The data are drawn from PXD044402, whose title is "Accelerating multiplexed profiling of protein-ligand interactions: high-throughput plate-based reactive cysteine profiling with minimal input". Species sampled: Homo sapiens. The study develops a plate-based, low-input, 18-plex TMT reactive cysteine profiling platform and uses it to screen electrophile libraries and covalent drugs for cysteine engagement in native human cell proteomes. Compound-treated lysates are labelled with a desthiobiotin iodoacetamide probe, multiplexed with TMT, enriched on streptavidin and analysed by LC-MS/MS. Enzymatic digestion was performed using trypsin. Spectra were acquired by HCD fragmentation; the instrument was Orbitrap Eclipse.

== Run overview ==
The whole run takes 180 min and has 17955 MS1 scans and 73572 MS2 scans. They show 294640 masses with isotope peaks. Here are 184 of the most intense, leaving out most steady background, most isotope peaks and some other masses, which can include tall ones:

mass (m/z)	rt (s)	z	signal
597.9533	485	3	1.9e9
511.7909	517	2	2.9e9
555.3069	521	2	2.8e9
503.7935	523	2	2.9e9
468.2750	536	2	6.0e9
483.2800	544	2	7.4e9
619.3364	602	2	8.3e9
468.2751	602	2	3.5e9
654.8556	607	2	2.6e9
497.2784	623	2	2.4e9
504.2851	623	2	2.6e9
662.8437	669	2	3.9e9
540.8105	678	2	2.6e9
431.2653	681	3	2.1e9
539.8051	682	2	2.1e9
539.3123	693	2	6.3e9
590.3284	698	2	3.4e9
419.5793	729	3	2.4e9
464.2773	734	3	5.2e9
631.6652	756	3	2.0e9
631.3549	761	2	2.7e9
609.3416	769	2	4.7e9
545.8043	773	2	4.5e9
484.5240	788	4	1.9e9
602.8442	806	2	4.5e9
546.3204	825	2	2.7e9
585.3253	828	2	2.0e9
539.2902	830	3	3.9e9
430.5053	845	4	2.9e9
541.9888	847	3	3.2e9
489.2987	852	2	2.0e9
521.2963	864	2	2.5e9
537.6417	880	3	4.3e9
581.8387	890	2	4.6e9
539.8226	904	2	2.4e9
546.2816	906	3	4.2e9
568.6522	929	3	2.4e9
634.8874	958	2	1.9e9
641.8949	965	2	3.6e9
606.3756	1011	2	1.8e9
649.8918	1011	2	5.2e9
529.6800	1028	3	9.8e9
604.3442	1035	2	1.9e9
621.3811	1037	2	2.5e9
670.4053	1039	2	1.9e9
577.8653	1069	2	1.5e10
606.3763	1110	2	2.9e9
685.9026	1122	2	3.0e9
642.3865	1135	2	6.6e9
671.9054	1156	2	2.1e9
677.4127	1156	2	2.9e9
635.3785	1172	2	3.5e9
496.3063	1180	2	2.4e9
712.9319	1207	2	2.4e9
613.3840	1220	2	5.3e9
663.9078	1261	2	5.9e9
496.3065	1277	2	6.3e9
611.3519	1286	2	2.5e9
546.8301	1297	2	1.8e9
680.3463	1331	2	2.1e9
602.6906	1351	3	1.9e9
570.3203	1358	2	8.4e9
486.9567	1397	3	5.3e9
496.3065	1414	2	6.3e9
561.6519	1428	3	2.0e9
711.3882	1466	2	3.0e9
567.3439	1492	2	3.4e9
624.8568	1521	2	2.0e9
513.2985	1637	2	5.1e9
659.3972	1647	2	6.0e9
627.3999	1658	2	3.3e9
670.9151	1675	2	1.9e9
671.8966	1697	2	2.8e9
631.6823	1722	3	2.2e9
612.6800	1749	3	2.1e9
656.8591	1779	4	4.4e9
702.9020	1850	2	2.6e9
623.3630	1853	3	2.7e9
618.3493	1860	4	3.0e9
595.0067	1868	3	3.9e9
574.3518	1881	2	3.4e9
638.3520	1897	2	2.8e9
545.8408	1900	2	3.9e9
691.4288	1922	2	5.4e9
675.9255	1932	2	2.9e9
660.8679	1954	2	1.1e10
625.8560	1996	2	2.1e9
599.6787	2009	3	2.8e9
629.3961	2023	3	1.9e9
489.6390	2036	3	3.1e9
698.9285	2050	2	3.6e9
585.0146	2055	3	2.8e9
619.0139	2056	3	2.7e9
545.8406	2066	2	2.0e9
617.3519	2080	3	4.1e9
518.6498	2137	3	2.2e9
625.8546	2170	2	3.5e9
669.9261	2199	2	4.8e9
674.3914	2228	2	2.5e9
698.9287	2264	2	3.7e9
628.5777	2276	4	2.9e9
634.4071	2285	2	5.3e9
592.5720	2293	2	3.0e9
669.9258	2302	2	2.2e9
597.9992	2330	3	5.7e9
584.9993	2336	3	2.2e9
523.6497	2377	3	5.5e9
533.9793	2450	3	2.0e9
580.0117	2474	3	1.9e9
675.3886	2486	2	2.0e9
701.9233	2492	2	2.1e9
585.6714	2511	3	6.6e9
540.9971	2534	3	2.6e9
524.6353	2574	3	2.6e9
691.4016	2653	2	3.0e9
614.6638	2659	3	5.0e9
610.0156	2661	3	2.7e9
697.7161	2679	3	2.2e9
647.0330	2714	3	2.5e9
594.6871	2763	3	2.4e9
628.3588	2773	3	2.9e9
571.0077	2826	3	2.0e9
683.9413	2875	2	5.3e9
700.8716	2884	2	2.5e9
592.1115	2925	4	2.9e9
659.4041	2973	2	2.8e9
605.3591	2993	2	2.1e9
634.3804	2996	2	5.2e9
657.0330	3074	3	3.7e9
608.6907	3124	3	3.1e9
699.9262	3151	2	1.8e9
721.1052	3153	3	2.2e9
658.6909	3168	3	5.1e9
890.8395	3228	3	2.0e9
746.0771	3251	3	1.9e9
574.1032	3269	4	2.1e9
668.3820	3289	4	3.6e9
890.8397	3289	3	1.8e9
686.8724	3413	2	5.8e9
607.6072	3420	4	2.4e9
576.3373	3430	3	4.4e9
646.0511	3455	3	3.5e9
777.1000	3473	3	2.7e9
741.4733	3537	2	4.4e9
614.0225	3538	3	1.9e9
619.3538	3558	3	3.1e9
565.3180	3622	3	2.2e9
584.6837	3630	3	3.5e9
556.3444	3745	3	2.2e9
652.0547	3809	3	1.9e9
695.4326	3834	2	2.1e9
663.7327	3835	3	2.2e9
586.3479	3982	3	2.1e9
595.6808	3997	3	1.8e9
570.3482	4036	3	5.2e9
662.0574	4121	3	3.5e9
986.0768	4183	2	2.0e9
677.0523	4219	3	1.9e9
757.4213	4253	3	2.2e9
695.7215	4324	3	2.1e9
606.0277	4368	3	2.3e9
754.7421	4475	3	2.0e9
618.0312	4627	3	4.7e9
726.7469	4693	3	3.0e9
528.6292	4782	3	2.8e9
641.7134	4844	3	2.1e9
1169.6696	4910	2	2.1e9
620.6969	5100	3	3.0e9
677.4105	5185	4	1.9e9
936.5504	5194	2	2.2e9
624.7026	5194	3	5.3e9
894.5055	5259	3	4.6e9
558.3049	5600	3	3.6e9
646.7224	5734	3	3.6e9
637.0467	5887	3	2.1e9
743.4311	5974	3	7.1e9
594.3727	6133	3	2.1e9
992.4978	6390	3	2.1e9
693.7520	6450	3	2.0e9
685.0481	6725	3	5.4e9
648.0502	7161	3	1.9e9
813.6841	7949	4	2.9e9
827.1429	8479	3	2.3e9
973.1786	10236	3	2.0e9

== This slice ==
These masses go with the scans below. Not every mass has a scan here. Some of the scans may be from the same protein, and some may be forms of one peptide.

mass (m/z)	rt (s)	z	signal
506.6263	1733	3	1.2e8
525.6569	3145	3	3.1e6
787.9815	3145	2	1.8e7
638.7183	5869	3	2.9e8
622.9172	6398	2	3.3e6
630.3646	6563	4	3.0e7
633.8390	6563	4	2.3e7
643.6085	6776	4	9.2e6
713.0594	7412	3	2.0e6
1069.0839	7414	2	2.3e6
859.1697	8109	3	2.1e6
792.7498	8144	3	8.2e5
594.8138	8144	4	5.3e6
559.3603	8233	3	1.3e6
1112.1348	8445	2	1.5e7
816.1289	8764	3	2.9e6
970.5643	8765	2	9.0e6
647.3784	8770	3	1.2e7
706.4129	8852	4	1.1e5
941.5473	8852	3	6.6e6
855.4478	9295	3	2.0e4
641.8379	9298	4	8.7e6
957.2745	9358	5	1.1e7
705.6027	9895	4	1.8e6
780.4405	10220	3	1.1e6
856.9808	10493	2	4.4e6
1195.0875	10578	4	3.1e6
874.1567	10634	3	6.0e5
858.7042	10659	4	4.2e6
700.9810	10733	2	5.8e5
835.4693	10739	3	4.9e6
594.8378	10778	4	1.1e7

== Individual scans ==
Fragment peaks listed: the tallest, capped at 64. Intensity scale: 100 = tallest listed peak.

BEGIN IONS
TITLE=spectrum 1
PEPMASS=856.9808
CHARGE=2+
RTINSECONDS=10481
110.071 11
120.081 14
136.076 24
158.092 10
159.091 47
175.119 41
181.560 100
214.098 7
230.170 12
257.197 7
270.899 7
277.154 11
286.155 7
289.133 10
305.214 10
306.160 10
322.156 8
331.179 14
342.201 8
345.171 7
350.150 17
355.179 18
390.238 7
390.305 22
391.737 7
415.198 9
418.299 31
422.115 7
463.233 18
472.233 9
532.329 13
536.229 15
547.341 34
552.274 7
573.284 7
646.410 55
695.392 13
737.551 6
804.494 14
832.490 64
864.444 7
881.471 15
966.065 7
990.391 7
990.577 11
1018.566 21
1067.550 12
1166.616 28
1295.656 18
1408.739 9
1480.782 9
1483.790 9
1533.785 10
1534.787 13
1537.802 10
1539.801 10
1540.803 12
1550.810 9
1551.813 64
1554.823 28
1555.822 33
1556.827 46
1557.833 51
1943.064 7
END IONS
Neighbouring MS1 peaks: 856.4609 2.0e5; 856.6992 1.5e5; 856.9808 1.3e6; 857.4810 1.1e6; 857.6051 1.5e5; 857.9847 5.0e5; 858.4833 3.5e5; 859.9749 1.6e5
Possible sequences:
* [+304.2071]-LEVWWYLLMR - 99%
Labelled peaks: 136.08 = imm. Y; 158.09 = y1-NH3; 159.09 = imm. W; 175.12 = y1; 277.15 = internal YL; 286.16 = internal VW; 289.13 = y2-NH3; 305.21 = cleaved tag; 306.16 = y2; 322.16 = internal WY-CO; 350.15 = internal WY; 390.24 = internal YLL; 390.31 = a1; 415.20 = internal EVW; 418.30 = b1; 463.23 = internal WYL; 472.23 = internal VWW; 532.33 = y4; 536.23 = internal WWY; 547.34 = b2; 646.41 = b3; 695.39 = y5; 804.49 = a4; 832.49 = b4; 864.44 = y6-NH3; 881.47 = y6; 990.58 = a5; 1018.57 = b5; 1067.55 = y7; 1166.62 = y8; 1295.66 = y9

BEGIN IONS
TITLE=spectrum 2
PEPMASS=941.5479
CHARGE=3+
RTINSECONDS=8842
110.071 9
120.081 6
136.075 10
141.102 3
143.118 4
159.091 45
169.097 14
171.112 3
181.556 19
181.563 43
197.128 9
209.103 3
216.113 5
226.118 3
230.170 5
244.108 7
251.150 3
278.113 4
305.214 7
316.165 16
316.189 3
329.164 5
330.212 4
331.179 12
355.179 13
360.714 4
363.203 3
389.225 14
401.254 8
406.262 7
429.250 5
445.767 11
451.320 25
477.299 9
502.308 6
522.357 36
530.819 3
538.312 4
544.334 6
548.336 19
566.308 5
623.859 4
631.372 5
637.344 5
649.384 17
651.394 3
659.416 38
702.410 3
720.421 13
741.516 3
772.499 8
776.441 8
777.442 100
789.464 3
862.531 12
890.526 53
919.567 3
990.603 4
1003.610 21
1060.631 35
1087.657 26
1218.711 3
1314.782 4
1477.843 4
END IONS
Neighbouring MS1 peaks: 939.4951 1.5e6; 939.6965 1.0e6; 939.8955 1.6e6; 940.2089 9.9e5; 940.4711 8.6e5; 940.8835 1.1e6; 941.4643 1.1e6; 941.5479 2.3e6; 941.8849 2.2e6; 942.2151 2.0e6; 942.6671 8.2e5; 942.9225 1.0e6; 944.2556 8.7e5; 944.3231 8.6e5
Possible sequences:
* [+304.2071]-TAATAGIIGWVYGGIPAFIHAK[+304.2071] - 99%
Labelled peaks: 110.07 = imm. H; 120.08 = imm. F; 136.08 = imm. Y; 141.10 = internal PA-CO; 143.12 = internal GI-CO; 159.09 = imm. W; 169.10 = internal PA; 171.11 = internal GI; 209.10 = internal HA; 216.11 = internal GW-CO; 244.11 = internal GW; 251.15 = internal IH; 278.11 = internal YGG; 305.21 = cleaved tag; 316.17 = internal PAF; 330.21 = y3²⁺; 406.26 = b1; 429.25 = internal IPAF; 451.32 = y1; 477.30 = b2; 522.36 = y2; 544.33 = y7²⁺; 548.34 = b3; 566.31 = internal PAFIH; 631.37 = b4-H2O; 637.34 = internal PAFIHA; 649.38 = b4; 659.42 = y3; 702.41 = b5-H2O; 720.42 = b5; 772.50 = y4; 777.44 = b6; 862.53 = a7; 890.53 = b7; 919.57 = y5; 990.60 = y6; 1003.61 = b8; 1060.63 = b9; 1087.66 = y7; 1314.78 = y10; 1477.84 = y11

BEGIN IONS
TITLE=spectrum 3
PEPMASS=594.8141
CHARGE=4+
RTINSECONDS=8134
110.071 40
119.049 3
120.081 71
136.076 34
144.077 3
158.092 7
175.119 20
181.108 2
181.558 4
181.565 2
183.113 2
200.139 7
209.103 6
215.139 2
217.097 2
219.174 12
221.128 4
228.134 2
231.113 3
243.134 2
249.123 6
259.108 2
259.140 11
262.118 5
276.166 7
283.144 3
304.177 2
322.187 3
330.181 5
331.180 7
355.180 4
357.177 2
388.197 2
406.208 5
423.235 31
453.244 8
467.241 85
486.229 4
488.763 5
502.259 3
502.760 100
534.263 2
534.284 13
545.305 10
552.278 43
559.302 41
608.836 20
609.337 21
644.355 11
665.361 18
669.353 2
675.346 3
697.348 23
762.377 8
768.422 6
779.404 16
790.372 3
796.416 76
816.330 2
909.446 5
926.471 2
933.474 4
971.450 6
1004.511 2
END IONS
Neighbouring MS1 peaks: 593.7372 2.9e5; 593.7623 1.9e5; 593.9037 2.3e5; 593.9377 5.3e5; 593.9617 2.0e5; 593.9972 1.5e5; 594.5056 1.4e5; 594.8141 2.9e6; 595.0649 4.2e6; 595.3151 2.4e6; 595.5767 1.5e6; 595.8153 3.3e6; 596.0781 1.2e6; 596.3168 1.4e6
Possible sequences:
* [+304.2071]-NDYVHALVAYFNIEFTR - 99%
Labelled peaks: 110.07 = imm. H; 120.08 = imm. F; 136.08 = imm. Y; 158.09 = y1-NH3; 175.12 = y1; 181.11 = internal HA-CO; 200.14 = internal NI-CO; 209.10 = internal HA; 215.14 = internal IE-CO; 221.13 = internal FT-CO; 228.13 = internal NI; 231.11 = internal FT-H2O; 243.13 = internal IE; 249.12 = internal FT; 259.14 = y2-NH3; 262.12 = internal FN; 276.17 = y2; 322.19 = internal HAL; 357.18 = internal NIE; 406.21 = y3-NH3; 423.24 = y3; 467.24 = b5²⁺; 502.76 = b6²⁺; 534.26 = y4-H2O; 534.28 = b2; 552.28 = y4; 559.30 = b7²⁺; 608.84 = b8²⁺; 609.34 = b8²⁺ 13C; 644.36 = b9²⁺; 665.36 = y5; 669.35 = a3; 697.35 = b3; 762.38 = y6-NH3; 768.42 = a4; 779.40 = y6; 796.42 = b4; 909.45 = y7-NH3; 926.47 = y7; 933.47 = b5; 1004.51 = b6

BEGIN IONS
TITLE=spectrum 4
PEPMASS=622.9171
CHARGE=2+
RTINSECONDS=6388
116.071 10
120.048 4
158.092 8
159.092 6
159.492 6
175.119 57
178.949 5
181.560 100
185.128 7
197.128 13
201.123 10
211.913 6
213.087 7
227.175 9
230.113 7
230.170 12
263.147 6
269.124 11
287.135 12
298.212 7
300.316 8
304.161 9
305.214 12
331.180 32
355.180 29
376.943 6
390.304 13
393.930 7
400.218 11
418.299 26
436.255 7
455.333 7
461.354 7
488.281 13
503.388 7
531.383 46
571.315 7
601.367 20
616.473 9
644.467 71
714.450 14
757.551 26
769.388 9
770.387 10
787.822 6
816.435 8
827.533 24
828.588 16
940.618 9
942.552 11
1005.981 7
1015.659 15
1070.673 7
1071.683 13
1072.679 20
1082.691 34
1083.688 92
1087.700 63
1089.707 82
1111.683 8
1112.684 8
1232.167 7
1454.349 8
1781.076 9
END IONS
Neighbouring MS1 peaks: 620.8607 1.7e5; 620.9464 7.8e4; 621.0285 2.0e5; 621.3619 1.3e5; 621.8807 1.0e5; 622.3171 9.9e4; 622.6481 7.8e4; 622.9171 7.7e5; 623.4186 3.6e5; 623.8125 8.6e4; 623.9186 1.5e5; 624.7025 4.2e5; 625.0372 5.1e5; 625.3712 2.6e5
Possible sequences:
* [+304.2071]-LLILALER - 99%
Labelled peaks: 158.09 = y1-NH3; 175.12 = y1; 287.14 = y2-NH3; 298.21 = internal ILA; 304.16 = y2; 305.21 = cleaved tag; 390.30 = a1; 400.22 = y3-NH3; 418.30 = b1; 488.28 = y4; 503.39 = a2; 531.38 = b2; 601.37 = y5; 616.47 = a3; 644.47 = b3; 714.45 = y6; 757.55 = b4; 827.53 = y7; 828.59 = b5

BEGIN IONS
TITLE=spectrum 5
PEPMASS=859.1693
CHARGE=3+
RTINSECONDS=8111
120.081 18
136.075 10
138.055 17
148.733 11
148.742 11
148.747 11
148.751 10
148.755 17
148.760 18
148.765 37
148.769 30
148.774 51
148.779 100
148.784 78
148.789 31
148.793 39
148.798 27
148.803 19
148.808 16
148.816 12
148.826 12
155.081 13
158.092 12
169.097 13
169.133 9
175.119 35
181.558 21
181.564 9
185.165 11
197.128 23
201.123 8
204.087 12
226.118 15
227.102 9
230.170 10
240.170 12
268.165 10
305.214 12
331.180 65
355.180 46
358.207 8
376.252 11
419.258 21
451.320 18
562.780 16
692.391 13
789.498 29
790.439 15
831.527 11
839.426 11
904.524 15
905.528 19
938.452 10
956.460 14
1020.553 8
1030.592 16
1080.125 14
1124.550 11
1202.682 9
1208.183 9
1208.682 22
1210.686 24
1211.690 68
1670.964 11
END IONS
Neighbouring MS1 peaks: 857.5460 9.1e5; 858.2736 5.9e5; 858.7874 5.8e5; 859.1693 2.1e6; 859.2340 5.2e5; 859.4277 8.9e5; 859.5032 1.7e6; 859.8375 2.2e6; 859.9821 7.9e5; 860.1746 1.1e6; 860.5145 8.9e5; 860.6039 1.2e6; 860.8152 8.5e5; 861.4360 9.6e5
Possible sequences:
* [+304.2071]-NVGSAGVTVVIVRDDLLGFALR - 60%
Labelled peaks: 120.08 = imm. F; 158.09 = y1-NH3; 175.12 = y1; 305.21 = cleaved tag; 419.26 = b1; 789.50 = y7; 790.44 = b6; 904.52 = y8

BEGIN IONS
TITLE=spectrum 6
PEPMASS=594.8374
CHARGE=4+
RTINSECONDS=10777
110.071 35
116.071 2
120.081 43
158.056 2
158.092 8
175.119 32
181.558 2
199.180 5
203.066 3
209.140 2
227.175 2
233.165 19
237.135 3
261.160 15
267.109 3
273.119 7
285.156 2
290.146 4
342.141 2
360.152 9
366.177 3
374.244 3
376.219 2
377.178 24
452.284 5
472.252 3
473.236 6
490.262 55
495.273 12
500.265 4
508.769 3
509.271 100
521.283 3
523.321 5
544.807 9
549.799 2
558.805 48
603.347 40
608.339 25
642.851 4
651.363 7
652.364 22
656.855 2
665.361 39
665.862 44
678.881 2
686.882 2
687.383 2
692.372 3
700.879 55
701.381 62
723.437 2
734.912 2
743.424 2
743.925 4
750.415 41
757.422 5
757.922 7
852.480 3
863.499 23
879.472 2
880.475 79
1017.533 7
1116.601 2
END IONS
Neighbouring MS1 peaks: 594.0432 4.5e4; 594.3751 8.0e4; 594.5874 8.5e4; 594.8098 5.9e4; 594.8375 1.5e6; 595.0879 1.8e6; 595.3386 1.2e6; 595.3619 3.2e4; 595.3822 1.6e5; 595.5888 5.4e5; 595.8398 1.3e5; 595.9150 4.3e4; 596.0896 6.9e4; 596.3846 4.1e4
Possible sequences:
* [+304.2071]-FAEVEHVVNAILFLLSDR - 99%
Labelled peaks: 110.07 = imm. H; 120.08 = imm. F; 158.09 = y1-NH3; 175.12 = y1; 199.18 = internal IL-CO; 203.07 = internal SD; 209.14 = internal HV-CO; 227.18 = internal IL; 233.17 = internal LF-CO; 237.14 = internal HV; 261.16 = internal LF; 267.11 = internal EH; 273.12 = y2-NH3; 285.16 = internal VNA; 290.15 = y2; 360.15 = y3-NH3; 366.18 = internal VEH; 374.24 = internal ILF; 377.18 = y3; 452.28 = b1; 472.25 = y4-H2O; 473.24 = y4-NH3; 490.26 = y4; 500.27 = b6-H2O²⁺; 509.27 = b6²⁺; 523.32 = b2; 549.80 = b7-H2O²⁺; 558.81 = b7²⁺; 603.35 = y5; 608.34 = b8²⁺; 652.36 = b3; 665.36 = b9²⁺; 665.86 = b9²⁺ 13C; 692.37 = b10-NH3²⁺; 700.88 = b10²⁺; 701.38 = b10²⁺ 13C; 750.42 = y6; 757.42 = b11²⁺; 757.92 = b11²⁺ 13C; 852.48 = a5; 863.50 = y7; 880.48 = b5; 1017.53 = b6; 1116.60 = b7

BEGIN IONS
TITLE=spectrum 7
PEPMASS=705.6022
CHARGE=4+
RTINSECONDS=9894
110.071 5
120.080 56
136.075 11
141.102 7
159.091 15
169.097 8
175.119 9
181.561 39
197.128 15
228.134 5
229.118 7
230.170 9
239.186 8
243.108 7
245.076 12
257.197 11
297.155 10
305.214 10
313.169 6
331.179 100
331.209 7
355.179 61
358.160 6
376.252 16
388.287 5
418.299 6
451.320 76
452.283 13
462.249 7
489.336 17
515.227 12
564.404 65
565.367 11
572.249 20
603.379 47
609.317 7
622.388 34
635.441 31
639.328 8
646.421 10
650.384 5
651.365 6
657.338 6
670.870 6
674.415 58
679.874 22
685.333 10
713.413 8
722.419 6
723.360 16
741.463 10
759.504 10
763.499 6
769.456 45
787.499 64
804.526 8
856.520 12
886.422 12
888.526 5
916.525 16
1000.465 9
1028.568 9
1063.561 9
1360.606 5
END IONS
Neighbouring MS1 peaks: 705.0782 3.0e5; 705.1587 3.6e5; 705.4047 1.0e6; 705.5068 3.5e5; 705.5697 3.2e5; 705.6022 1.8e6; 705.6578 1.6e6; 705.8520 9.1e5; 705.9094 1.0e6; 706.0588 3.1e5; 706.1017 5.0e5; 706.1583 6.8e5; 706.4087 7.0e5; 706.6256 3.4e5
Possible sequences:
* [+304.2071]-FLGFFM[+15.9949]VPAQSSWNYNFMGVR isolated at M+1 - 99%
Labelled peaks: 120.08 = imm. F; 136.08 = imm. Y; 159.09 = imm. W; 175.12 = y1; 297.16 = internal PAQ; 305.21 = cleaved tag; 331.21 = y3; 452.28 = b1; 462.25 = y4; 565.37 = b2; 609.32 = y5; 622.39 = b3; 723.36 = y6; 741.46 = a4; 769.46 = b4; 886.42 = y7; 888.53 = a5; 916.53 = b5; 1000.47 = y8; 1063.56 = b6; 1360.61 = y11

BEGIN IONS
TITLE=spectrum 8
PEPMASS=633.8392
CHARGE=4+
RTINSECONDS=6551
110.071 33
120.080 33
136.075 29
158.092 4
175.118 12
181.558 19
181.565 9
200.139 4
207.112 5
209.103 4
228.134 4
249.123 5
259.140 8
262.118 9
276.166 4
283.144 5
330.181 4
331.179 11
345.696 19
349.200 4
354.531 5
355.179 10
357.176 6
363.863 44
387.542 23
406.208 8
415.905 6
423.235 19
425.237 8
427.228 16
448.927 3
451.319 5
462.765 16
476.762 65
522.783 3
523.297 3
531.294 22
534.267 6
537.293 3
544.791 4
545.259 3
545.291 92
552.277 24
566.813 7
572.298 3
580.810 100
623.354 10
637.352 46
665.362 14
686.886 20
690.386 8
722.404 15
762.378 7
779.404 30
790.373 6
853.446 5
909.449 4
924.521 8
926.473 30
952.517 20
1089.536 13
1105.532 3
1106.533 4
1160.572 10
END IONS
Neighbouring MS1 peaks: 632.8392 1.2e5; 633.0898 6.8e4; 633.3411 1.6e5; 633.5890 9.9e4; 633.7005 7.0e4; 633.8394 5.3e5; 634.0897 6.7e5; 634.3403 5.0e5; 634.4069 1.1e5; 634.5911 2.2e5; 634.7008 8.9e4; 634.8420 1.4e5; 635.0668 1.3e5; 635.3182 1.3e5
Against scan 3, this peptide measures about 156.10 Da heavier. Shared peaks include that scan's y1, y2, y3, y4, y5, y6 and y7. Moved by the same mass, divided by the ion's charge: scan 3's b2 to 690.39 (b3 here), b3 to 853.45 (b4 here), b4 to 952.52 (b5 here), b5²⁺ to 545.29 (b6²⁺ here), b6²⁺ to 580.81 (b7²⁺ here).
Possible sequences:
* [+304.2071]-RNDYVHALVAYFNIEFTR - 99%
Labelled peaks: 110.07 = imm. H; 120.08 = imm. F; 136.08 = imm. Y; 158.09 = y1-NH3; 175.12 = y1; 200.14 = internal NI-CO; 209.10 = internal HA; 228.13 = internal NI; 249.12 = internal FT; 259.14 = y2-NH3; 262.12 = internal FN; 276.17 = y2; 345.70 = b3²⁺; 357.18 = internal NIE; 363.86 = b6³⁺; 387.54 = b7³⁺; 406.21 = y3-NH3; 423.24 = y3; 425.24 = b8³⁺; 427.23 = b4²⁺; 476.76 = b5²⁺; 534.27 = y4-H2O; 545.29 = b6²⁺; 552.28 = y4; 572.30 = b7-NH3²⁺; 580.81 = b7²⁺; 637.35 = b8²⁺; 665.36 = y5; 686.89 = b9²⁺; 690.39 = b3; 722.40 = b10²⁺; 762.38 = y6-NH3; 779.40 = y6; 853.45 = b4; 909.45 = y7-NH3; 924.52 = a5; 926.47 = y7; 952.52 = b5; 1089.54 = y8; 1160.57 = y9

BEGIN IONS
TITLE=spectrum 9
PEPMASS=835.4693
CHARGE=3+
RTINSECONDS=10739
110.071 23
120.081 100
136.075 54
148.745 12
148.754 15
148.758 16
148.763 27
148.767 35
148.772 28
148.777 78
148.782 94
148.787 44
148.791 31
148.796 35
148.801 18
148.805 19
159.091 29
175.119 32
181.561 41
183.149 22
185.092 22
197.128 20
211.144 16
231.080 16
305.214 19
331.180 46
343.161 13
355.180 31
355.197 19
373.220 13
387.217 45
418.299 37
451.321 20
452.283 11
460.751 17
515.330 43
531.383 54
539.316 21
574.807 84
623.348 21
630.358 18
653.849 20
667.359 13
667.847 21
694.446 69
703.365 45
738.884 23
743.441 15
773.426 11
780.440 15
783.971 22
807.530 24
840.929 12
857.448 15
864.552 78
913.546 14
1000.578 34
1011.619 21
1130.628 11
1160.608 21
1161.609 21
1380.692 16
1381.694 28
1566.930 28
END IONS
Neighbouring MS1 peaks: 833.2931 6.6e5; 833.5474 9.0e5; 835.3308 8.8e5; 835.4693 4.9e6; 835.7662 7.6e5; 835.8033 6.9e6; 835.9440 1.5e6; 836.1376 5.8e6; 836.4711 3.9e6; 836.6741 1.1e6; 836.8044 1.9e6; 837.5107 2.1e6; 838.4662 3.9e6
Possible sequences:
* [+304.2071]-LLYIGFLGYC[+57.0215]SGLIDNLIR - 99%
Labelled peaks: 120.08 = imm. F; 136.08 = imm. Y; 175.12 = y1; 305.21 = cleaved tag; 343.16 = internal IDN; 418.30 = b1; 515.33 = y4; 531.38 = b2; 630.36 = y5; 694.45 = b3; 738.88 = y13-NH3²⁺; 743.44 = y6; 807.53 = b4; 840.93 = y15-NH3²⁺; 864.55 = b5; 913.55 = y8; 1000.58 = y9; 1011.62 = b6; 1160.61 = y10; 1161.61 = y10 13C; 1380.69 = y12

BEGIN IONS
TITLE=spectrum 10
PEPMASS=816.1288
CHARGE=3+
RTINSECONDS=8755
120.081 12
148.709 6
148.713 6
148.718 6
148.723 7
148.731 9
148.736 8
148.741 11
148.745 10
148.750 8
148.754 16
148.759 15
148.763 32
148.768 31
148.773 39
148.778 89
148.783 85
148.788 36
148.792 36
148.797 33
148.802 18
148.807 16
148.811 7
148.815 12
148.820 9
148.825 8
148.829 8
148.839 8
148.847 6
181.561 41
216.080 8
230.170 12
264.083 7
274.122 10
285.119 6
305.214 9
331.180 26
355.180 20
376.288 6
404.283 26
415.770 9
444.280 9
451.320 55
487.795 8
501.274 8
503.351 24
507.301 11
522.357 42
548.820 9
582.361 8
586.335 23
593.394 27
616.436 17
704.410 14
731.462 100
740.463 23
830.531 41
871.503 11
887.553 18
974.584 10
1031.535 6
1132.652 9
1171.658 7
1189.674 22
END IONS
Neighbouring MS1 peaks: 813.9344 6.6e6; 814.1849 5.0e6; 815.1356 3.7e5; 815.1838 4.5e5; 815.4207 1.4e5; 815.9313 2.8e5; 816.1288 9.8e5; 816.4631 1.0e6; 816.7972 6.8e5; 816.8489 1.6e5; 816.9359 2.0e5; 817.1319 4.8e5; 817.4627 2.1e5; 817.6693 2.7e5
Possible sequences:
* [+304.2071]-VVLDVGSGTGILC[+57.0215]MFAAK[+304.2071] - 99%
Labelled peaks: 120.08 = imm. F; 305.21 = cleaved tag; 376.29 = a1; 404.28 = b1; 451.32 = y1; 503.35 = b2; 522.36 = y2; 593.39 = y3; 616.44 = b3; 731.46 = b4; 740.46 = y4; 830.53 = b5; 871.50 = y5; 887.55 = b6; 974.58 = b7; 1031.54 = y6; 1132.65 = b9; 1171.66 = b10-H2O; 1189.67 = b10

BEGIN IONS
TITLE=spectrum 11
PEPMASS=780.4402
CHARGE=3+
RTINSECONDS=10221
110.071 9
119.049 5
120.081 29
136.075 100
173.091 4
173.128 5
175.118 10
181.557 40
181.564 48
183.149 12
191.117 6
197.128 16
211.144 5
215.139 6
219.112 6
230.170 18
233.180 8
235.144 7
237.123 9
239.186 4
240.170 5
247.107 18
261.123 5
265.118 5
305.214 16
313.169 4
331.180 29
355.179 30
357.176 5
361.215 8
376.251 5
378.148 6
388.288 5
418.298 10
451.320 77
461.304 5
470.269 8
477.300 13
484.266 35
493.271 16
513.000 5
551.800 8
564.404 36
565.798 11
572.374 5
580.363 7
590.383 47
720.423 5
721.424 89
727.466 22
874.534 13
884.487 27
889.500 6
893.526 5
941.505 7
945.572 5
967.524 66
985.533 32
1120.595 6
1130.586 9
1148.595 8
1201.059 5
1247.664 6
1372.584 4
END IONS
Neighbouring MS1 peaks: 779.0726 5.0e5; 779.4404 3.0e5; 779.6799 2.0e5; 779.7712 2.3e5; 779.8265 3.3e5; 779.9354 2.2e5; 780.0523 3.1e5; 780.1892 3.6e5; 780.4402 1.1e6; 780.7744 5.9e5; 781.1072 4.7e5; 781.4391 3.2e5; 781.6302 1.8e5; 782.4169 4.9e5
Possible sequences:
* [+304.2071]-ATLMYTYVFAFYLK[+304.2071] - 99%
Labelled peaks: 120.08 = imm. F; 136.08 = imm. Y; 191.12 = internal FA-CO; 197.13 = internal TL-H2O; 215.14 = internal TL; 219.11 = internal FA; 237.12 = internal YT-CO; 247.11 = internal YT-H2O; 265.12 = internal YT; 305.21 = cleaved tag; 376.25 = b1; 451.32 = y1; 477.30 = b2; 564.40 = y2; 572.37 = b3-H2O; 590.38 = b3; 721.42 = b4; 727.47 = y3; 874.53 = y4; 884.49 = b5; 945.57 = y5; 967.52 = b6-H2O; 985.53 = b6; 1120.60 = a7; 1130.59 = b7-H2O; 1148.60 = b7; 1247.66 = b8

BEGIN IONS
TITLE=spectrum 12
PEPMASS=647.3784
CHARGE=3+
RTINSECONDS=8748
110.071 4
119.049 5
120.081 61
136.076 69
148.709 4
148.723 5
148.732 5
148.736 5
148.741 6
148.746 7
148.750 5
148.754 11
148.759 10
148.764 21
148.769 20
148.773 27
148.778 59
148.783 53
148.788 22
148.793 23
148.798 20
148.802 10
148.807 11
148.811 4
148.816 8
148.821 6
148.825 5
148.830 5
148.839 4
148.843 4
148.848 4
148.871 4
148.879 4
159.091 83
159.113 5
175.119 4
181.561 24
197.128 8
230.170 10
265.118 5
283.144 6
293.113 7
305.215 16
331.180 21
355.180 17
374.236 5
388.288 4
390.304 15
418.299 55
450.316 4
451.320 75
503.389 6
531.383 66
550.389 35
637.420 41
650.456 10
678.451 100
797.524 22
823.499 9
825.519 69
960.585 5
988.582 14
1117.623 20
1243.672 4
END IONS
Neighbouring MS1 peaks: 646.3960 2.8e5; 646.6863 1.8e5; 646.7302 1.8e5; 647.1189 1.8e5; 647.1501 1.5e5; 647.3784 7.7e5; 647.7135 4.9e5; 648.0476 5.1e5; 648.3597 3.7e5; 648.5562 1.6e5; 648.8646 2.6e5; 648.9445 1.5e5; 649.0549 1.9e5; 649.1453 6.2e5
Possible sequences:
* [+304.2071]-LIFFYEWSVK[+304.2071] - 99%
Labelled peaks: 120.08 = imm. F; 136.08 = imm. Y; 159.09 = imm. W; 265.12 = internal YE-CO; 293.11 = internal YE; 305.22 = cleaved tag; 390.30 = a1; 418.30 = b1; 451.32 = y1; 503.39 = a2; 531.38 = b2; 550.39 = y2; 637.42 = y3; 650.46 = a3; 678.45 = b3; 797.52 = a4; 823.50 = y4; 825.52 = b4; 960.59 = a5; 988.58 = b5; 1117.62 = b6

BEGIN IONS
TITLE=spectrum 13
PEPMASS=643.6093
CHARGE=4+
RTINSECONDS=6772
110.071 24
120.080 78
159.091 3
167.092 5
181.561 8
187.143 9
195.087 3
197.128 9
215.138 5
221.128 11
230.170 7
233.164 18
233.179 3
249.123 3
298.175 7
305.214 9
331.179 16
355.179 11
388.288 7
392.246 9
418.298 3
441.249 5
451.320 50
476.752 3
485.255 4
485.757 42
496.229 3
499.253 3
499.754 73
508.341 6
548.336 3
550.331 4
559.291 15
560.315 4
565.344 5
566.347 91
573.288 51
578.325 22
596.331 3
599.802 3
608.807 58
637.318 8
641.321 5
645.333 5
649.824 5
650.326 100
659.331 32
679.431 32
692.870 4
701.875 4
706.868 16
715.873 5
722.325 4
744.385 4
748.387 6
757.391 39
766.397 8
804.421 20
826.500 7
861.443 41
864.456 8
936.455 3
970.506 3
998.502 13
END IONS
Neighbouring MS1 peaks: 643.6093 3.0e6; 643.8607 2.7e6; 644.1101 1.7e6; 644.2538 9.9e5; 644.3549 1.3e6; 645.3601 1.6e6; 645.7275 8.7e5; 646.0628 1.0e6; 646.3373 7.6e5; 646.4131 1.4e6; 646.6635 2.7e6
Possible sequences:
* [+304.2071]-SWPEGHFATITLTFIDK[+304.2071] - 99%
Labelled peaks: 110.07 = imm. H; 120.08 = imm. F; 159.09 = imm. W; 167.09 = internal GH-CO; 187.14 = internal TI-CO; 195.09 = internal GH; 197.13 = internal TI-H2O; 215.14 = internal TI; 221.13 = internal TF-CO; 249.12 = internal TF; 305.21 = cleaved tag; 392.25 = b1; 451.32 = y1; 499.75 = b6²⁺; 548.34 = y2-H2O; 550.33 = a2; 560.32 = b2-H2O; 566.35 = y2; 573.29 = b7²⁺; 578.33 = b2; 599.80 = b8-H2O²⁺; 608.81 = b8²⁺; 650.33 = b9-H2O²⁺; 659.33 = b9²⁺; 679.43 = y3; 706.87 = b10-H2O²⁺; 715.87 = b10²⁺; 757.39 = b11-H2O²⁺; 766.40 = b11²⁺; 804.42 = b4; 826.50 = y4; 861.44 = b5; 864.46 = b13-H2O²⁺; 970.51 = a6; 998.50 = b6

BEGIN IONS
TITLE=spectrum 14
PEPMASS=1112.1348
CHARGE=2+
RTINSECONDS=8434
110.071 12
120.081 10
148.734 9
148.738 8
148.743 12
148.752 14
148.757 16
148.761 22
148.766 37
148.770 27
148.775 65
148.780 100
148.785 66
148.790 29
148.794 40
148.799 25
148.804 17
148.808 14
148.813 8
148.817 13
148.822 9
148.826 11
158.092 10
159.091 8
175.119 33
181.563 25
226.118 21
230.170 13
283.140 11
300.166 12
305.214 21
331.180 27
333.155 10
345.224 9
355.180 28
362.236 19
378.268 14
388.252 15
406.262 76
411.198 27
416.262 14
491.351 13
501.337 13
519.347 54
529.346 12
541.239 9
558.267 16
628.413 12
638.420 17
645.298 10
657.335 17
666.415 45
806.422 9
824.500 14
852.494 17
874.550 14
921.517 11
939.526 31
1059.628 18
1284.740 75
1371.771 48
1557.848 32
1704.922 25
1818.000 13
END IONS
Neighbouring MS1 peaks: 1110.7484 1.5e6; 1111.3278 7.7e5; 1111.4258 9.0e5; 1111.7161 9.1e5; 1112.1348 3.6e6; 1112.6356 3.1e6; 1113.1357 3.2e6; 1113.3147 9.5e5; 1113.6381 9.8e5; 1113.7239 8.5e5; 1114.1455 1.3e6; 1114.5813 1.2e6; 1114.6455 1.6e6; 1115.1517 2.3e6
Possible sequences:
* [+304.2071]-TIFWSPQGQFVVLAGLR - 99%
Labelled peaks: 120.08 = imm. F; 158.09 = y1-NH3; 159.09 = imm. W; 175.12 = y1; 226.12 = internal PQ; 283.14 = internal PQG; 305.21 = cleaved tag; 333.16 = internal GQF; 345.22 = y3; 378.27 = a1; 406.26 = b1; 411.20 = internal PQGQ; 416.26 = y4; 491.35 = a2; 501.34 = b2-H2O; 519.35 = b2; 529.35 = y5; 558.27 = internal PQGQF; 628.41 = y6; 638.42 = a3; 657.34 = internal PQGQFV; 666.42 = b3; 824.50 = a4; 852.49 = b4; 874.55 = y8; 921.52 = b5-H2O; 939.53 = b5; 1059.63 = y10; 1284.74 = y12; 1371.77 = y13; 1557.85 = y14; 1704.92 = y15; 1818.00 = y16

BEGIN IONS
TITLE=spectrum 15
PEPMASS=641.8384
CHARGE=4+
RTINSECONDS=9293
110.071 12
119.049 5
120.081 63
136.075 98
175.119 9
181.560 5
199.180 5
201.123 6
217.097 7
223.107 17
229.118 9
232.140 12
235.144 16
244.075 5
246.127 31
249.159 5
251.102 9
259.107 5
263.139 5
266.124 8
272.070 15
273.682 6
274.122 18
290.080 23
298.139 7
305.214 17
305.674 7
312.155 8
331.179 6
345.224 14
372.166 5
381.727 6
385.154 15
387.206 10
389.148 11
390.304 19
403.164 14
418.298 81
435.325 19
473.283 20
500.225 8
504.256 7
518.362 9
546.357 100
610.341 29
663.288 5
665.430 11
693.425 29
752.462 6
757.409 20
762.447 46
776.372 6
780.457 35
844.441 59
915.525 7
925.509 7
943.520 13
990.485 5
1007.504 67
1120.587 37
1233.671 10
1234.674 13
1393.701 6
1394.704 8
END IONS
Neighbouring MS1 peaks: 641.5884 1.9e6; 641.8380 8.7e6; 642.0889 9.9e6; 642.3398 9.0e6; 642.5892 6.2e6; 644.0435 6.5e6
Possible sequences:
* [+304.2071]-LQFSYVEC[+57.0215]LLYSFHQLGR - 99%
Labelled peaks: 110.07 = imm. H; 120.08 = imm. F; 136.08 = imm. Y; 175.12 = y1; 201.12 = internal VE-CO; 223.11 = internal SY-CO; 229.12 = internal VE; 232.14 = y2; 235.14 = internal YV-CO; 246.13 = internal C[+57.0215]L-CO; 251.10 = internal SY; 263.14 = internal YV; 266.12 = internal HQ; 272.07 = internal EC[+57.0215]-H2O; 274.12 = internal C[+57.0215]L; 290.08 = internal EC[+57.0215]; 305.21 = cleaved tag; 305.67 = y5²⁺; 345.22 = y3; 372.17 = internal SFH; 385.15 = internal EC[+57.0215]L-H2O; 387.21 = internal C[+57.0215]LL; 389.15 = internal VEC[+57.0215]; 390.30 = a1; 403.16 = internal EC[+57.0215]L; 418.30 = b1; 473.28 = y4; 500.23 = internal SFHQ; 504.26 = y8²⁺; 518.36 = a2; 546.36 = b2; 610.34 = y5; 665.43 = a3; 693.43 = b3; 752.46 = a4; 757.41 = y6; 762.45 = b4-H2O; 780.46 = b4; 844.44 = y7; 915.53 = a5; 925.51 = b5-H2O; 943.52 = b5; 990.49 = y8-NH3; 1007.50 = y8; 1120.59 = y9; 1233.67 = y10; 1234.67 = y10 13C; 1393.70 = y11; 1394.70 = y11 13C

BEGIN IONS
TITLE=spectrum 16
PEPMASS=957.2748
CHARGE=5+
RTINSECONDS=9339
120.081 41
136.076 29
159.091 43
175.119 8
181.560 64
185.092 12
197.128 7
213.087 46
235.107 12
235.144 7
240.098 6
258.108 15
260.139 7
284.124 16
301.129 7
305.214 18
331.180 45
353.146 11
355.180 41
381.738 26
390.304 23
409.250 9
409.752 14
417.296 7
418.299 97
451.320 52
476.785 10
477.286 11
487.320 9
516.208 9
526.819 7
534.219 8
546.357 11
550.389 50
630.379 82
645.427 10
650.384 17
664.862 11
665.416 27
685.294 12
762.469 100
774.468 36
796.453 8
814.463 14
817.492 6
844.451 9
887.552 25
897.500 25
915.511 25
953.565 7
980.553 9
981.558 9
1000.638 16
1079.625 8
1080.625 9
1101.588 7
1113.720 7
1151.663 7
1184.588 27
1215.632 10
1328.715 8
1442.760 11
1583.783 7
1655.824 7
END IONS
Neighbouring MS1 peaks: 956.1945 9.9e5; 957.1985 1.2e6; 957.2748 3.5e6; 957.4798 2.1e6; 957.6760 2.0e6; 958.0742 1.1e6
Possible sequences:
* [+304.2071]-IPDPSTWNLNPDASYVYYC[+57.0215]ANETVHGVEFDFIPDVK[+304.2071] isolated at M+1 - 85%
Labelled peaks: 120.08 = imm. F; 136.08 = imm. Y; 159.09 = imm. W; 185.09 = internal PS; 213.09 = internal PD; 284.12 = internal PDA; 301.13 = internal WN; 305.21 = cleaved tag; 381.74 = y4²⁺; 390.30 = a1; 418.30 = b1; 451.32 = y1; 534.22 = internal PDASY; 550.39 = y2; 630.38 = b3; 665.42 = y3; 762.47 = y4; 796.45 = b5-H2O; 814.46 = b5; 897.50 = b6-H2O; 915.51 = b6; 1101.59 = b7; 1215.63 = b8; 1328.72 = b9; 1442.76 = b10

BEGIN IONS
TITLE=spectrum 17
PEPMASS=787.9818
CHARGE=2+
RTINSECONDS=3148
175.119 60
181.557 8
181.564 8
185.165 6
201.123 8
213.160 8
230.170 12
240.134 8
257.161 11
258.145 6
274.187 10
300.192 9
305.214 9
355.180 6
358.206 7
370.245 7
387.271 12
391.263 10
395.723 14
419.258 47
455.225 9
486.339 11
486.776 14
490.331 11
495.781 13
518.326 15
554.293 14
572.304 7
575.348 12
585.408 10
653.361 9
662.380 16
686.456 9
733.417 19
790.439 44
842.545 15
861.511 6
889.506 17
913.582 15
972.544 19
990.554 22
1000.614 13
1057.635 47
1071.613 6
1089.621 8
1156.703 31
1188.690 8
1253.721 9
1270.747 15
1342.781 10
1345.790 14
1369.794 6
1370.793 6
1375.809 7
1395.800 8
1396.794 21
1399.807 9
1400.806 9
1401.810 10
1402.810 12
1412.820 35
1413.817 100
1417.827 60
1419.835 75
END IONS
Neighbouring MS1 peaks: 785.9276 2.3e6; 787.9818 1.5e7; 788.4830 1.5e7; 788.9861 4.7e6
Possible sequences:
* [+304.2071]-NVGSAGVTVVIVR - 99%
Labelled peaks: 175.12 = y1; 185.17 = internal VI-CO; 201.12 = internal VT; 213.16 = internal VI; 240.13 = internal GVT-H2O; 257.16 = y2-NH3; 258.15 = internal GVT; 274.19 = y2; 300.19 = internal VTV; 305.21 = cleaved tag; 370.25 = y3-NH3; 387.27 = y3; 391.26 = a1; 419.26 = b1; 486.34 = y4; 490.33 = a2; 518.33 = b2; 575.35 = b3; 585.41 = y5; 662.38 = b4; 686.46 = y6; 733.42 = b5; 790.44 = b6; 842.55 = y8; 861.51 = a7; 889.51 = b7; 913.58 = y9; 972.54 = b8-H2O; 990.55 = b8; 1000.61 = y10; 1057.64 = y11; 1071.61 = b9-H2O; 1089.62 = b9; 1156.70 = y12; 1188.69 = b10

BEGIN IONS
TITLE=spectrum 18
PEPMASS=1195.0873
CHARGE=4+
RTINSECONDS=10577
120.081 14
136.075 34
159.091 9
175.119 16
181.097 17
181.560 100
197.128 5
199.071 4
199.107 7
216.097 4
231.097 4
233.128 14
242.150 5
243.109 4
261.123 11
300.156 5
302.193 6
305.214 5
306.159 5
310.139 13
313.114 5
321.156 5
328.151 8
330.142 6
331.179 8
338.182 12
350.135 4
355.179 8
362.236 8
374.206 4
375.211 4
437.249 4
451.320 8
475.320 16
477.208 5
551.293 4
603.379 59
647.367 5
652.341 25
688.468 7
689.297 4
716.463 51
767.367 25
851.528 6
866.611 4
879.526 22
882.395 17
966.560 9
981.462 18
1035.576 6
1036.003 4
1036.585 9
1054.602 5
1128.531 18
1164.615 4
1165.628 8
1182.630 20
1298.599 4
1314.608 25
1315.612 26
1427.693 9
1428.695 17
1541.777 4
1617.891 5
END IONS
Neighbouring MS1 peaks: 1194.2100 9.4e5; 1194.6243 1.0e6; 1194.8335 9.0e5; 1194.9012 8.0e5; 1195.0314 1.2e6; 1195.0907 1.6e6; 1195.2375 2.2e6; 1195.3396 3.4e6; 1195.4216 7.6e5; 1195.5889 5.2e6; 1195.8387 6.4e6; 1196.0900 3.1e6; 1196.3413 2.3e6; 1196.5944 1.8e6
Possible sequences:
* [+304.2071]-GLQLYSSEPTEPYLSSQNYGELFSNQIIWFVDDTNVYR - 90%
Labelled peaks: 120.08 = imm. F; 136.08 = imm. Y; 159.09 = imm. W; 175.12 = y1; 181.10 = internal PT-H2O; 199.11 = internal PT; 216.10 = internal SQ; 231.10 = internal TE; 233.13 = internal PY-CO; 242.15 = internal LQ; 243.11 = internal QN; 261.12 = internal PY; 300.16 = internal GEL; 305.21 = cleaved tag; 310.14 = internal EPT-H2O; 321.16 = y2-NH3; 328.15 = internal EPT; 330.14 = internal SQN; 338.18 = y2; 350.14 = internal YGE; 362.24 = b1; 374.21 = internal PYL; 437.25 = y3; 475.32 = b2; 477.21 = internal FSNQ; 551.29 = y4; 603.38 = b3; 652.34 = y5; 688.47 = a4; 716.46 = b4; 767.37 = y6; 851.53 = a5; 879.53 = b5; 882.40 = y7; 966.56 = b6; 981.46 = y8; 1035.58 = b7-H2O; 1128.53 = y9; 1164.62 = b8-H2O; 1182.63 = b8; 1314.61 = y10; 1315.61 = y10 13C; 1427.69 = y11

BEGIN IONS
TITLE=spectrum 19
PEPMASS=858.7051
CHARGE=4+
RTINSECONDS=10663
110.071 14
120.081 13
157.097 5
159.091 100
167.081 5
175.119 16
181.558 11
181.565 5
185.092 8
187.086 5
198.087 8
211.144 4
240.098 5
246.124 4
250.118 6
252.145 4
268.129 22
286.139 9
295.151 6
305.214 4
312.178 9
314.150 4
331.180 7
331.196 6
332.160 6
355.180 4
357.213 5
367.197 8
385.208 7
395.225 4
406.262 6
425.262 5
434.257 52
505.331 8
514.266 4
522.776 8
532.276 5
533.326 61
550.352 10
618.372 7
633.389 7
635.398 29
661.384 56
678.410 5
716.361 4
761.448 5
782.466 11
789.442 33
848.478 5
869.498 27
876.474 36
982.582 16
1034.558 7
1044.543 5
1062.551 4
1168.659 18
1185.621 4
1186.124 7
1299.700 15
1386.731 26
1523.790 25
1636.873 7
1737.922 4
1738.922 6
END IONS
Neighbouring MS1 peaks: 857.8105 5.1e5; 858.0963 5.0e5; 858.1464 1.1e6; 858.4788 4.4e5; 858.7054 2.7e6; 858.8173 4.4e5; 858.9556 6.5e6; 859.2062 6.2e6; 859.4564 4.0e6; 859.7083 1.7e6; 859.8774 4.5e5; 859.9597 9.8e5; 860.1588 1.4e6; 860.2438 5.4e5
Possible sequences:
* [+304.2071]-EVQQSWPSTVFTTLHSMWLSFPLIHR - 99%
Labelled peaks: 110.07 = imm. H; 120.08 = imm. F; 157.10 = internal PS-CO; 159.09 = imm. W; 167.08 = internal PS-H2O; 175.12 = y1; 185.09 = internal PS; 211.14 = internal PL; 268.13 = internal PST-H2O; 286.14 = internal PST; 295.15 = y2-NH3; 305.21 = cleaved tag; 312.18 = y2; 314.15 = internal SFP-H2O; 332.16 = internal SFP; 385.21 = internal PSTV; 406.26 = a1; 425.26 = y3; 434.26 = b1; 505.33 = a2; 532.28 = internal PSTVF; 533.33 = b2; 618.37 = y5-NH3; 633.39 = a3; 635.40 = y5; 661.38 = b3; 761.45 = a4; 782.47 = y6; 789.44 = b4; 848.48 = a5; 869.50 = y7; 876.47 = b5; 982.58 = y8; 1034.56 = a6; 1044.54 = b6-H2O; 1062.55 = b6; 1168.66 = y9; 1185.62 = y20²⁺; 1186.12 = y20²⁺ 13C; 1299.70 = y10; 1386.73 = y11; 1523.79 = y12; 1636.87 = y13; 1737.92 = y14; 1738.92 = y14 13C

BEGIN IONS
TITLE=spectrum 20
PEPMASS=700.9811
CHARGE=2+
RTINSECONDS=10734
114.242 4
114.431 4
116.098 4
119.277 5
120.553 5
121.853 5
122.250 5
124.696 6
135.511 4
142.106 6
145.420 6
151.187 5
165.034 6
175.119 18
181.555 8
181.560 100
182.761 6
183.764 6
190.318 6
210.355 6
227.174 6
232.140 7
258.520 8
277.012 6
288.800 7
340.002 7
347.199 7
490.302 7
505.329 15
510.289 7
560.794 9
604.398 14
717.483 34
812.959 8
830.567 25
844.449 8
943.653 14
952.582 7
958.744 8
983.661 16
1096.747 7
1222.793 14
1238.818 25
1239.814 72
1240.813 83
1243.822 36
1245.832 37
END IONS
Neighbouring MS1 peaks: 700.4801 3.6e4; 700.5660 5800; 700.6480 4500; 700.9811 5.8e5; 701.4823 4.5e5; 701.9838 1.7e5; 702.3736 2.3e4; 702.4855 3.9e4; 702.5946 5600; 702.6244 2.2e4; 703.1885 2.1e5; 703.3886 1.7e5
Possible sequences:
* [+304.2071]-LSVLLLLLGR - 99%
Labelled peaks: 175.12 = y1; 232.14 = y2; 505.33 = b2; 604.40 = b3; 717.48 = b4; 830.57 = b5; 943.65 = b6; 983.66 = y9

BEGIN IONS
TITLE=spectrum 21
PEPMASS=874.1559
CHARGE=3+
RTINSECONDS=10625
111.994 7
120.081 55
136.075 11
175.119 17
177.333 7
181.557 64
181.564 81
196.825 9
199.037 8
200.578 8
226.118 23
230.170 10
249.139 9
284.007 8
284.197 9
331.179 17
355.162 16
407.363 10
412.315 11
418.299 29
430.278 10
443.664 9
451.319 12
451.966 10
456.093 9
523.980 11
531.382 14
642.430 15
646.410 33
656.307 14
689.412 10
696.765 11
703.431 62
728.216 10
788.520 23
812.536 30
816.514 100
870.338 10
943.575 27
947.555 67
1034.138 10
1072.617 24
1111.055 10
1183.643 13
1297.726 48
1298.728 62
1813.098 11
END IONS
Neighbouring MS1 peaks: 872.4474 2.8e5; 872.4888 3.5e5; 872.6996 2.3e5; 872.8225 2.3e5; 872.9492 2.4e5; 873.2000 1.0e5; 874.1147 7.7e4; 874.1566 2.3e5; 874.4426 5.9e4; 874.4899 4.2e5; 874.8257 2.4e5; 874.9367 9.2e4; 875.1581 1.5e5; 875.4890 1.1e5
Possible sequences:
* [+304.2071]-LLDGLMFQTPQEMGLIVIAAR - 99%
Labelled peaks: 120.08 = imm. F; 175.12 = y1; 226.12 = internal PQ; 284.20 = internal GLI; 355.16 = internal PQE; 418.30 = b1; 430.28 = y4; 531.38 = b2; 642.43 = y6; 646.41 = b3; 656.31 = internal PQEMGL; 703.43 = b4; 788.52 = a5; 812.54 = y8; 816.51 = b5; 943.58 = y9; 947.56 = b6; 1072.62 = y10; 1183.64 = y11-NH3; 1297.73 = y12; 1298.73 = y12 13C

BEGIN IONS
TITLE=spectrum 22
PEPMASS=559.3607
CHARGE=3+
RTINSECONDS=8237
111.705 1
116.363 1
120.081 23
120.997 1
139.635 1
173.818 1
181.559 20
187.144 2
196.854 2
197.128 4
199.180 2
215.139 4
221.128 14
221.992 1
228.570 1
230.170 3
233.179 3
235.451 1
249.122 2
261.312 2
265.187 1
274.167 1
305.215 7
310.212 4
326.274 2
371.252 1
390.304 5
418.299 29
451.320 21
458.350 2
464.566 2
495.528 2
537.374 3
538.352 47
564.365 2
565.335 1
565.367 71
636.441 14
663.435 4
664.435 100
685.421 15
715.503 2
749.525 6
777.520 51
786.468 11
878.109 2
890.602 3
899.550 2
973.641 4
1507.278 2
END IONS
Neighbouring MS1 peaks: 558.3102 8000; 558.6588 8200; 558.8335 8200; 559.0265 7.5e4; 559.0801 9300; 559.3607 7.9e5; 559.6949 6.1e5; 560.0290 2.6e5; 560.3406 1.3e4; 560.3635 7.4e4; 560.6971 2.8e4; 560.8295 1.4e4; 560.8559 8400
Possible sequences:
* [+304.2071]-IFVIITFSK[+304.2071] - 99%
Labelled peaks: 120.08 = imm. F; 187.14 = internal IT-CO; 197.13 = internal IT-H2O; 215.14 = internal IT; 221.13 = internal TF-CO; 249.12 = internal TF; 305.22 = cleaved tag; 390.30 = a1; 418.30 = b1; 451.32 = y1; 537.37 = a2; 538.35 = y2; 565.37 = b2; 636.44 = a3; 664.44 = b3; 685.42 = y3; 749.53 = a4; 777.52 = b4; 786.47 = y4; 890.60 = b5; 899.55 = y5; 973.64 = b6-H2O

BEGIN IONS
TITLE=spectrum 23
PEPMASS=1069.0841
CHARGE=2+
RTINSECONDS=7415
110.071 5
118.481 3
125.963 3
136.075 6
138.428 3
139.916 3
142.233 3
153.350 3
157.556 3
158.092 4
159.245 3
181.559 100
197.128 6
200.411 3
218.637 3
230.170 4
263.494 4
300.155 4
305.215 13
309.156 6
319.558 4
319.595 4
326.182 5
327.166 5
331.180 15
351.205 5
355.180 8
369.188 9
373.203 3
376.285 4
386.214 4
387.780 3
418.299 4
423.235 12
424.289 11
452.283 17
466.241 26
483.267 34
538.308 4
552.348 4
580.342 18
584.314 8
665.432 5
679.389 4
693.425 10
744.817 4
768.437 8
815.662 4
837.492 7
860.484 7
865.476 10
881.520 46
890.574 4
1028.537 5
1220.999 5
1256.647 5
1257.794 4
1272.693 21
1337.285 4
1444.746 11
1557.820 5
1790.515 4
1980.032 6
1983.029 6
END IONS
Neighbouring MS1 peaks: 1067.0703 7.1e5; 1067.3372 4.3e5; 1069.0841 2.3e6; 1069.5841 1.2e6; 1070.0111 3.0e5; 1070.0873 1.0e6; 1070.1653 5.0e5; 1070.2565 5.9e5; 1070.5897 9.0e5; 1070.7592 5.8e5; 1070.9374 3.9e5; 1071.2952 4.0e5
Possible sequences:
* [+304.2071]-FQIGDYLDIAITPPNR - 99%
Labelled peaks: 136.08 = imm. Y; 158.09 = y1-NH3; 300.16 = internal DIA; 305.22 = cleaved tag; 309.16 = internal PPN; 369.19 = y3-NH3; 386.21 = y3; 424.29 = a1; 452.28 = b1; 466.24 = y4-NH3; 483.27 = y4; 552.35 = a2; 580.34 = b2; 584.31 = y5; 665.43 = a3; 679.39 = y6-H2O; 693.43 = b3; 768.44 = y7; 865.48 = b5; 881.52 = y8; 1028.54 = b6; 1256.65 = b8; 1272.69 = y11; 1444.75 = y13; 1557.82 = y14

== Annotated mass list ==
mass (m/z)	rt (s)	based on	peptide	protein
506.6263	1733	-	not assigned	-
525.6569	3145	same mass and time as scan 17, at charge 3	[+304.2071]-NVGSAGVTVVIVR	PSAT1
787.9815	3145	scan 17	[+304.2071]-NVGSAGVTVVIVR	PSAT1
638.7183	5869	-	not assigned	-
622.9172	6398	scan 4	[+304.2071]-LLILALER	PRPF8
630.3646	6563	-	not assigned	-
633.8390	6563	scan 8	[+304.2071]-RNDYVHALVAYFNIEFTR	PRMT1
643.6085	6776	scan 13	[+304.2071]-SWPEGHFATITLTFIDK[+304.2071]	AHSA1
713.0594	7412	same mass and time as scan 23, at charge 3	[+304.2071]-FQIGDYLDIAITPPNR	SAP18
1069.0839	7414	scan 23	[+304.2071]-FQIGDYLDIAITPPNR	SAP18
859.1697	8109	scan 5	[+304.2071]-NVGSAGVTVVIVRDDLLGFALR (uncertain)	PSAT1, if the peptide is right
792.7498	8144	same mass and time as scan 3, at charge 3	[+304.2071]-NDYVHALVAYFNIEFTR	PRMT1
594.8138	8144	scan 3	[+304.2071]-NDYVHALVAYFNIEFTR	PRMT1
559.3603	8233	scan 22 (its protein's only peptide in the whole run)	[+304.2071]-IFVIITFSK[+304.2071]	VMP1 (rests on one peptide)
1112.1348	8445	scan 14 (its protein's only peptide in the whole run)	[+304.2071]-TIFWSPQGQFVVLAGLR	EIF3B (rests on one peptide)
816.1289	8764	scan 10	[+304.2071]-VVLDVGSGTGILC[+57.0215]MFAAK[+304.2071]	PRMT1
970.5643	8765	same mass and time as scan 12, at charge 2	[+304.2071]-LIFFYEWSVK[+304.2071]	AHSA1
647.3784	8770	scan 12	[+304.2071]-LIFFYEWSVK[+304.2071]	AHSA1
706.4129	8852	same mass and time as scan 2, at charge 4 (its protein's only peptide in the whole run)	[+304.2071]-TAATAGIIGWVYGGIPAFIHAK[+304.2071]	TIMMDC1 (rests on one peptide)
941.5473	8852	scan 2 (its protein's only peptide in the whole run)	[+304.2071]-TAATAGIIGWVYGGIPAFIHAK[+304.2071]	TIMMDC1 (rests on one peptide)
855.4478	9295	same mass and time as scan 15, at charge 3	[+304.2071]-LQFSYVEC[+57.0215]LLYSFHQLGR	API5
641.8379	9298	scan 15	[+304.2071]-LQFSYVEC[+57.0215]LLYSFHQLGR	API5
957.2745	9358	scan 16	[+304.2071]-IPDPSTWNLNPDASYVYYC[+57.0215]ANETVHGVEFDFIPDVK[+304.2071] isolated at M+1	PSAT1
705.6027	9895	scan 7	[+304.2071]-FLGFFM[+15.9949]VPAQSSWNYNFMGVR isolated at M+1	PRPF8
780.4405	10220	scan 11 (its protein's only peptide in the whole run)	[+304.2071]-ATLMYTYVFAFYLK[+304.2071]	ARIH1 (rests on one peptide)
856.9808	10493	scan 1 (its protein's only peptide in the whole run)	[+304.2071]-LEVWWYLLMR	RIF1 (rests on one peptide)
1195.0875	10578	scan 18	[+304.2071]-GLQLYSSEPTEPYLSSQNYGELFSNQIIWFVDDTNVYR	PRPF8
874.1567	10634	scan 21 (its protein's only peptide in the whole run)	[+304.2071]-LLDGLMFQTPQEMGLIVIAAR	HLCS (rests on one peptide)
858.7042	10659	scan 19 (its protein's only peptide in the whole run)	[+304.2071]-EVQQSWPSTVFTTLHSMWLSFPLIHR	ALG14 (rests on one peptide)
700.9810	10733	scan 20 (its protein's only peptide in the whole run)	[+304.2071]-LSVLLLLLGR	TMEM250 (rests on one peptide)
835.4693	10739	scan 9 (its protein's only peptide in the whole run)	[+304.2071]-LLYIGFLGYC[+57.0215]SGLIDNLIR	NDUFC2 (or a close relative) (rests on one peptide)
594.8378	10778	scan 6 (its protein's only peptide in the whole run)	[+304.2071]-FAEVEHVVNAILFLLSDR	DCXR (rests on one peptide)

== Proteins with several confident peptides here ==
- Scans 3, 8 and 10: 3 peptides of Protein arginine N-methyltransferase 1 (PRMT1, Q99873). These scans cover residues 91-108 and 277-294 of its 371 residues.
- Scans 4, 7 and 18: 3 peptides of Pre-mRNA-processing-splicing factor 8 (PRPF8, Q6P2Q9). These scans cover residues 838-845, 1750-1787 and 2267-2287 of its 2335 residues.
- Scans 12 and 13: 2 peptides of Activator of 90 kDa heat shock protein ATPase homolog 1 (AHSA1, O95433). These scans cover residues 77-86 and 278-294 of its 338 residues.
- Scans 16 and 17: 2 peptides of Phosphoserine aminotransferase (PSAT1, Q9Y617). These scans cover residues 134-169 and 201-213 of its 370 residues. Scan 5 may belong here too.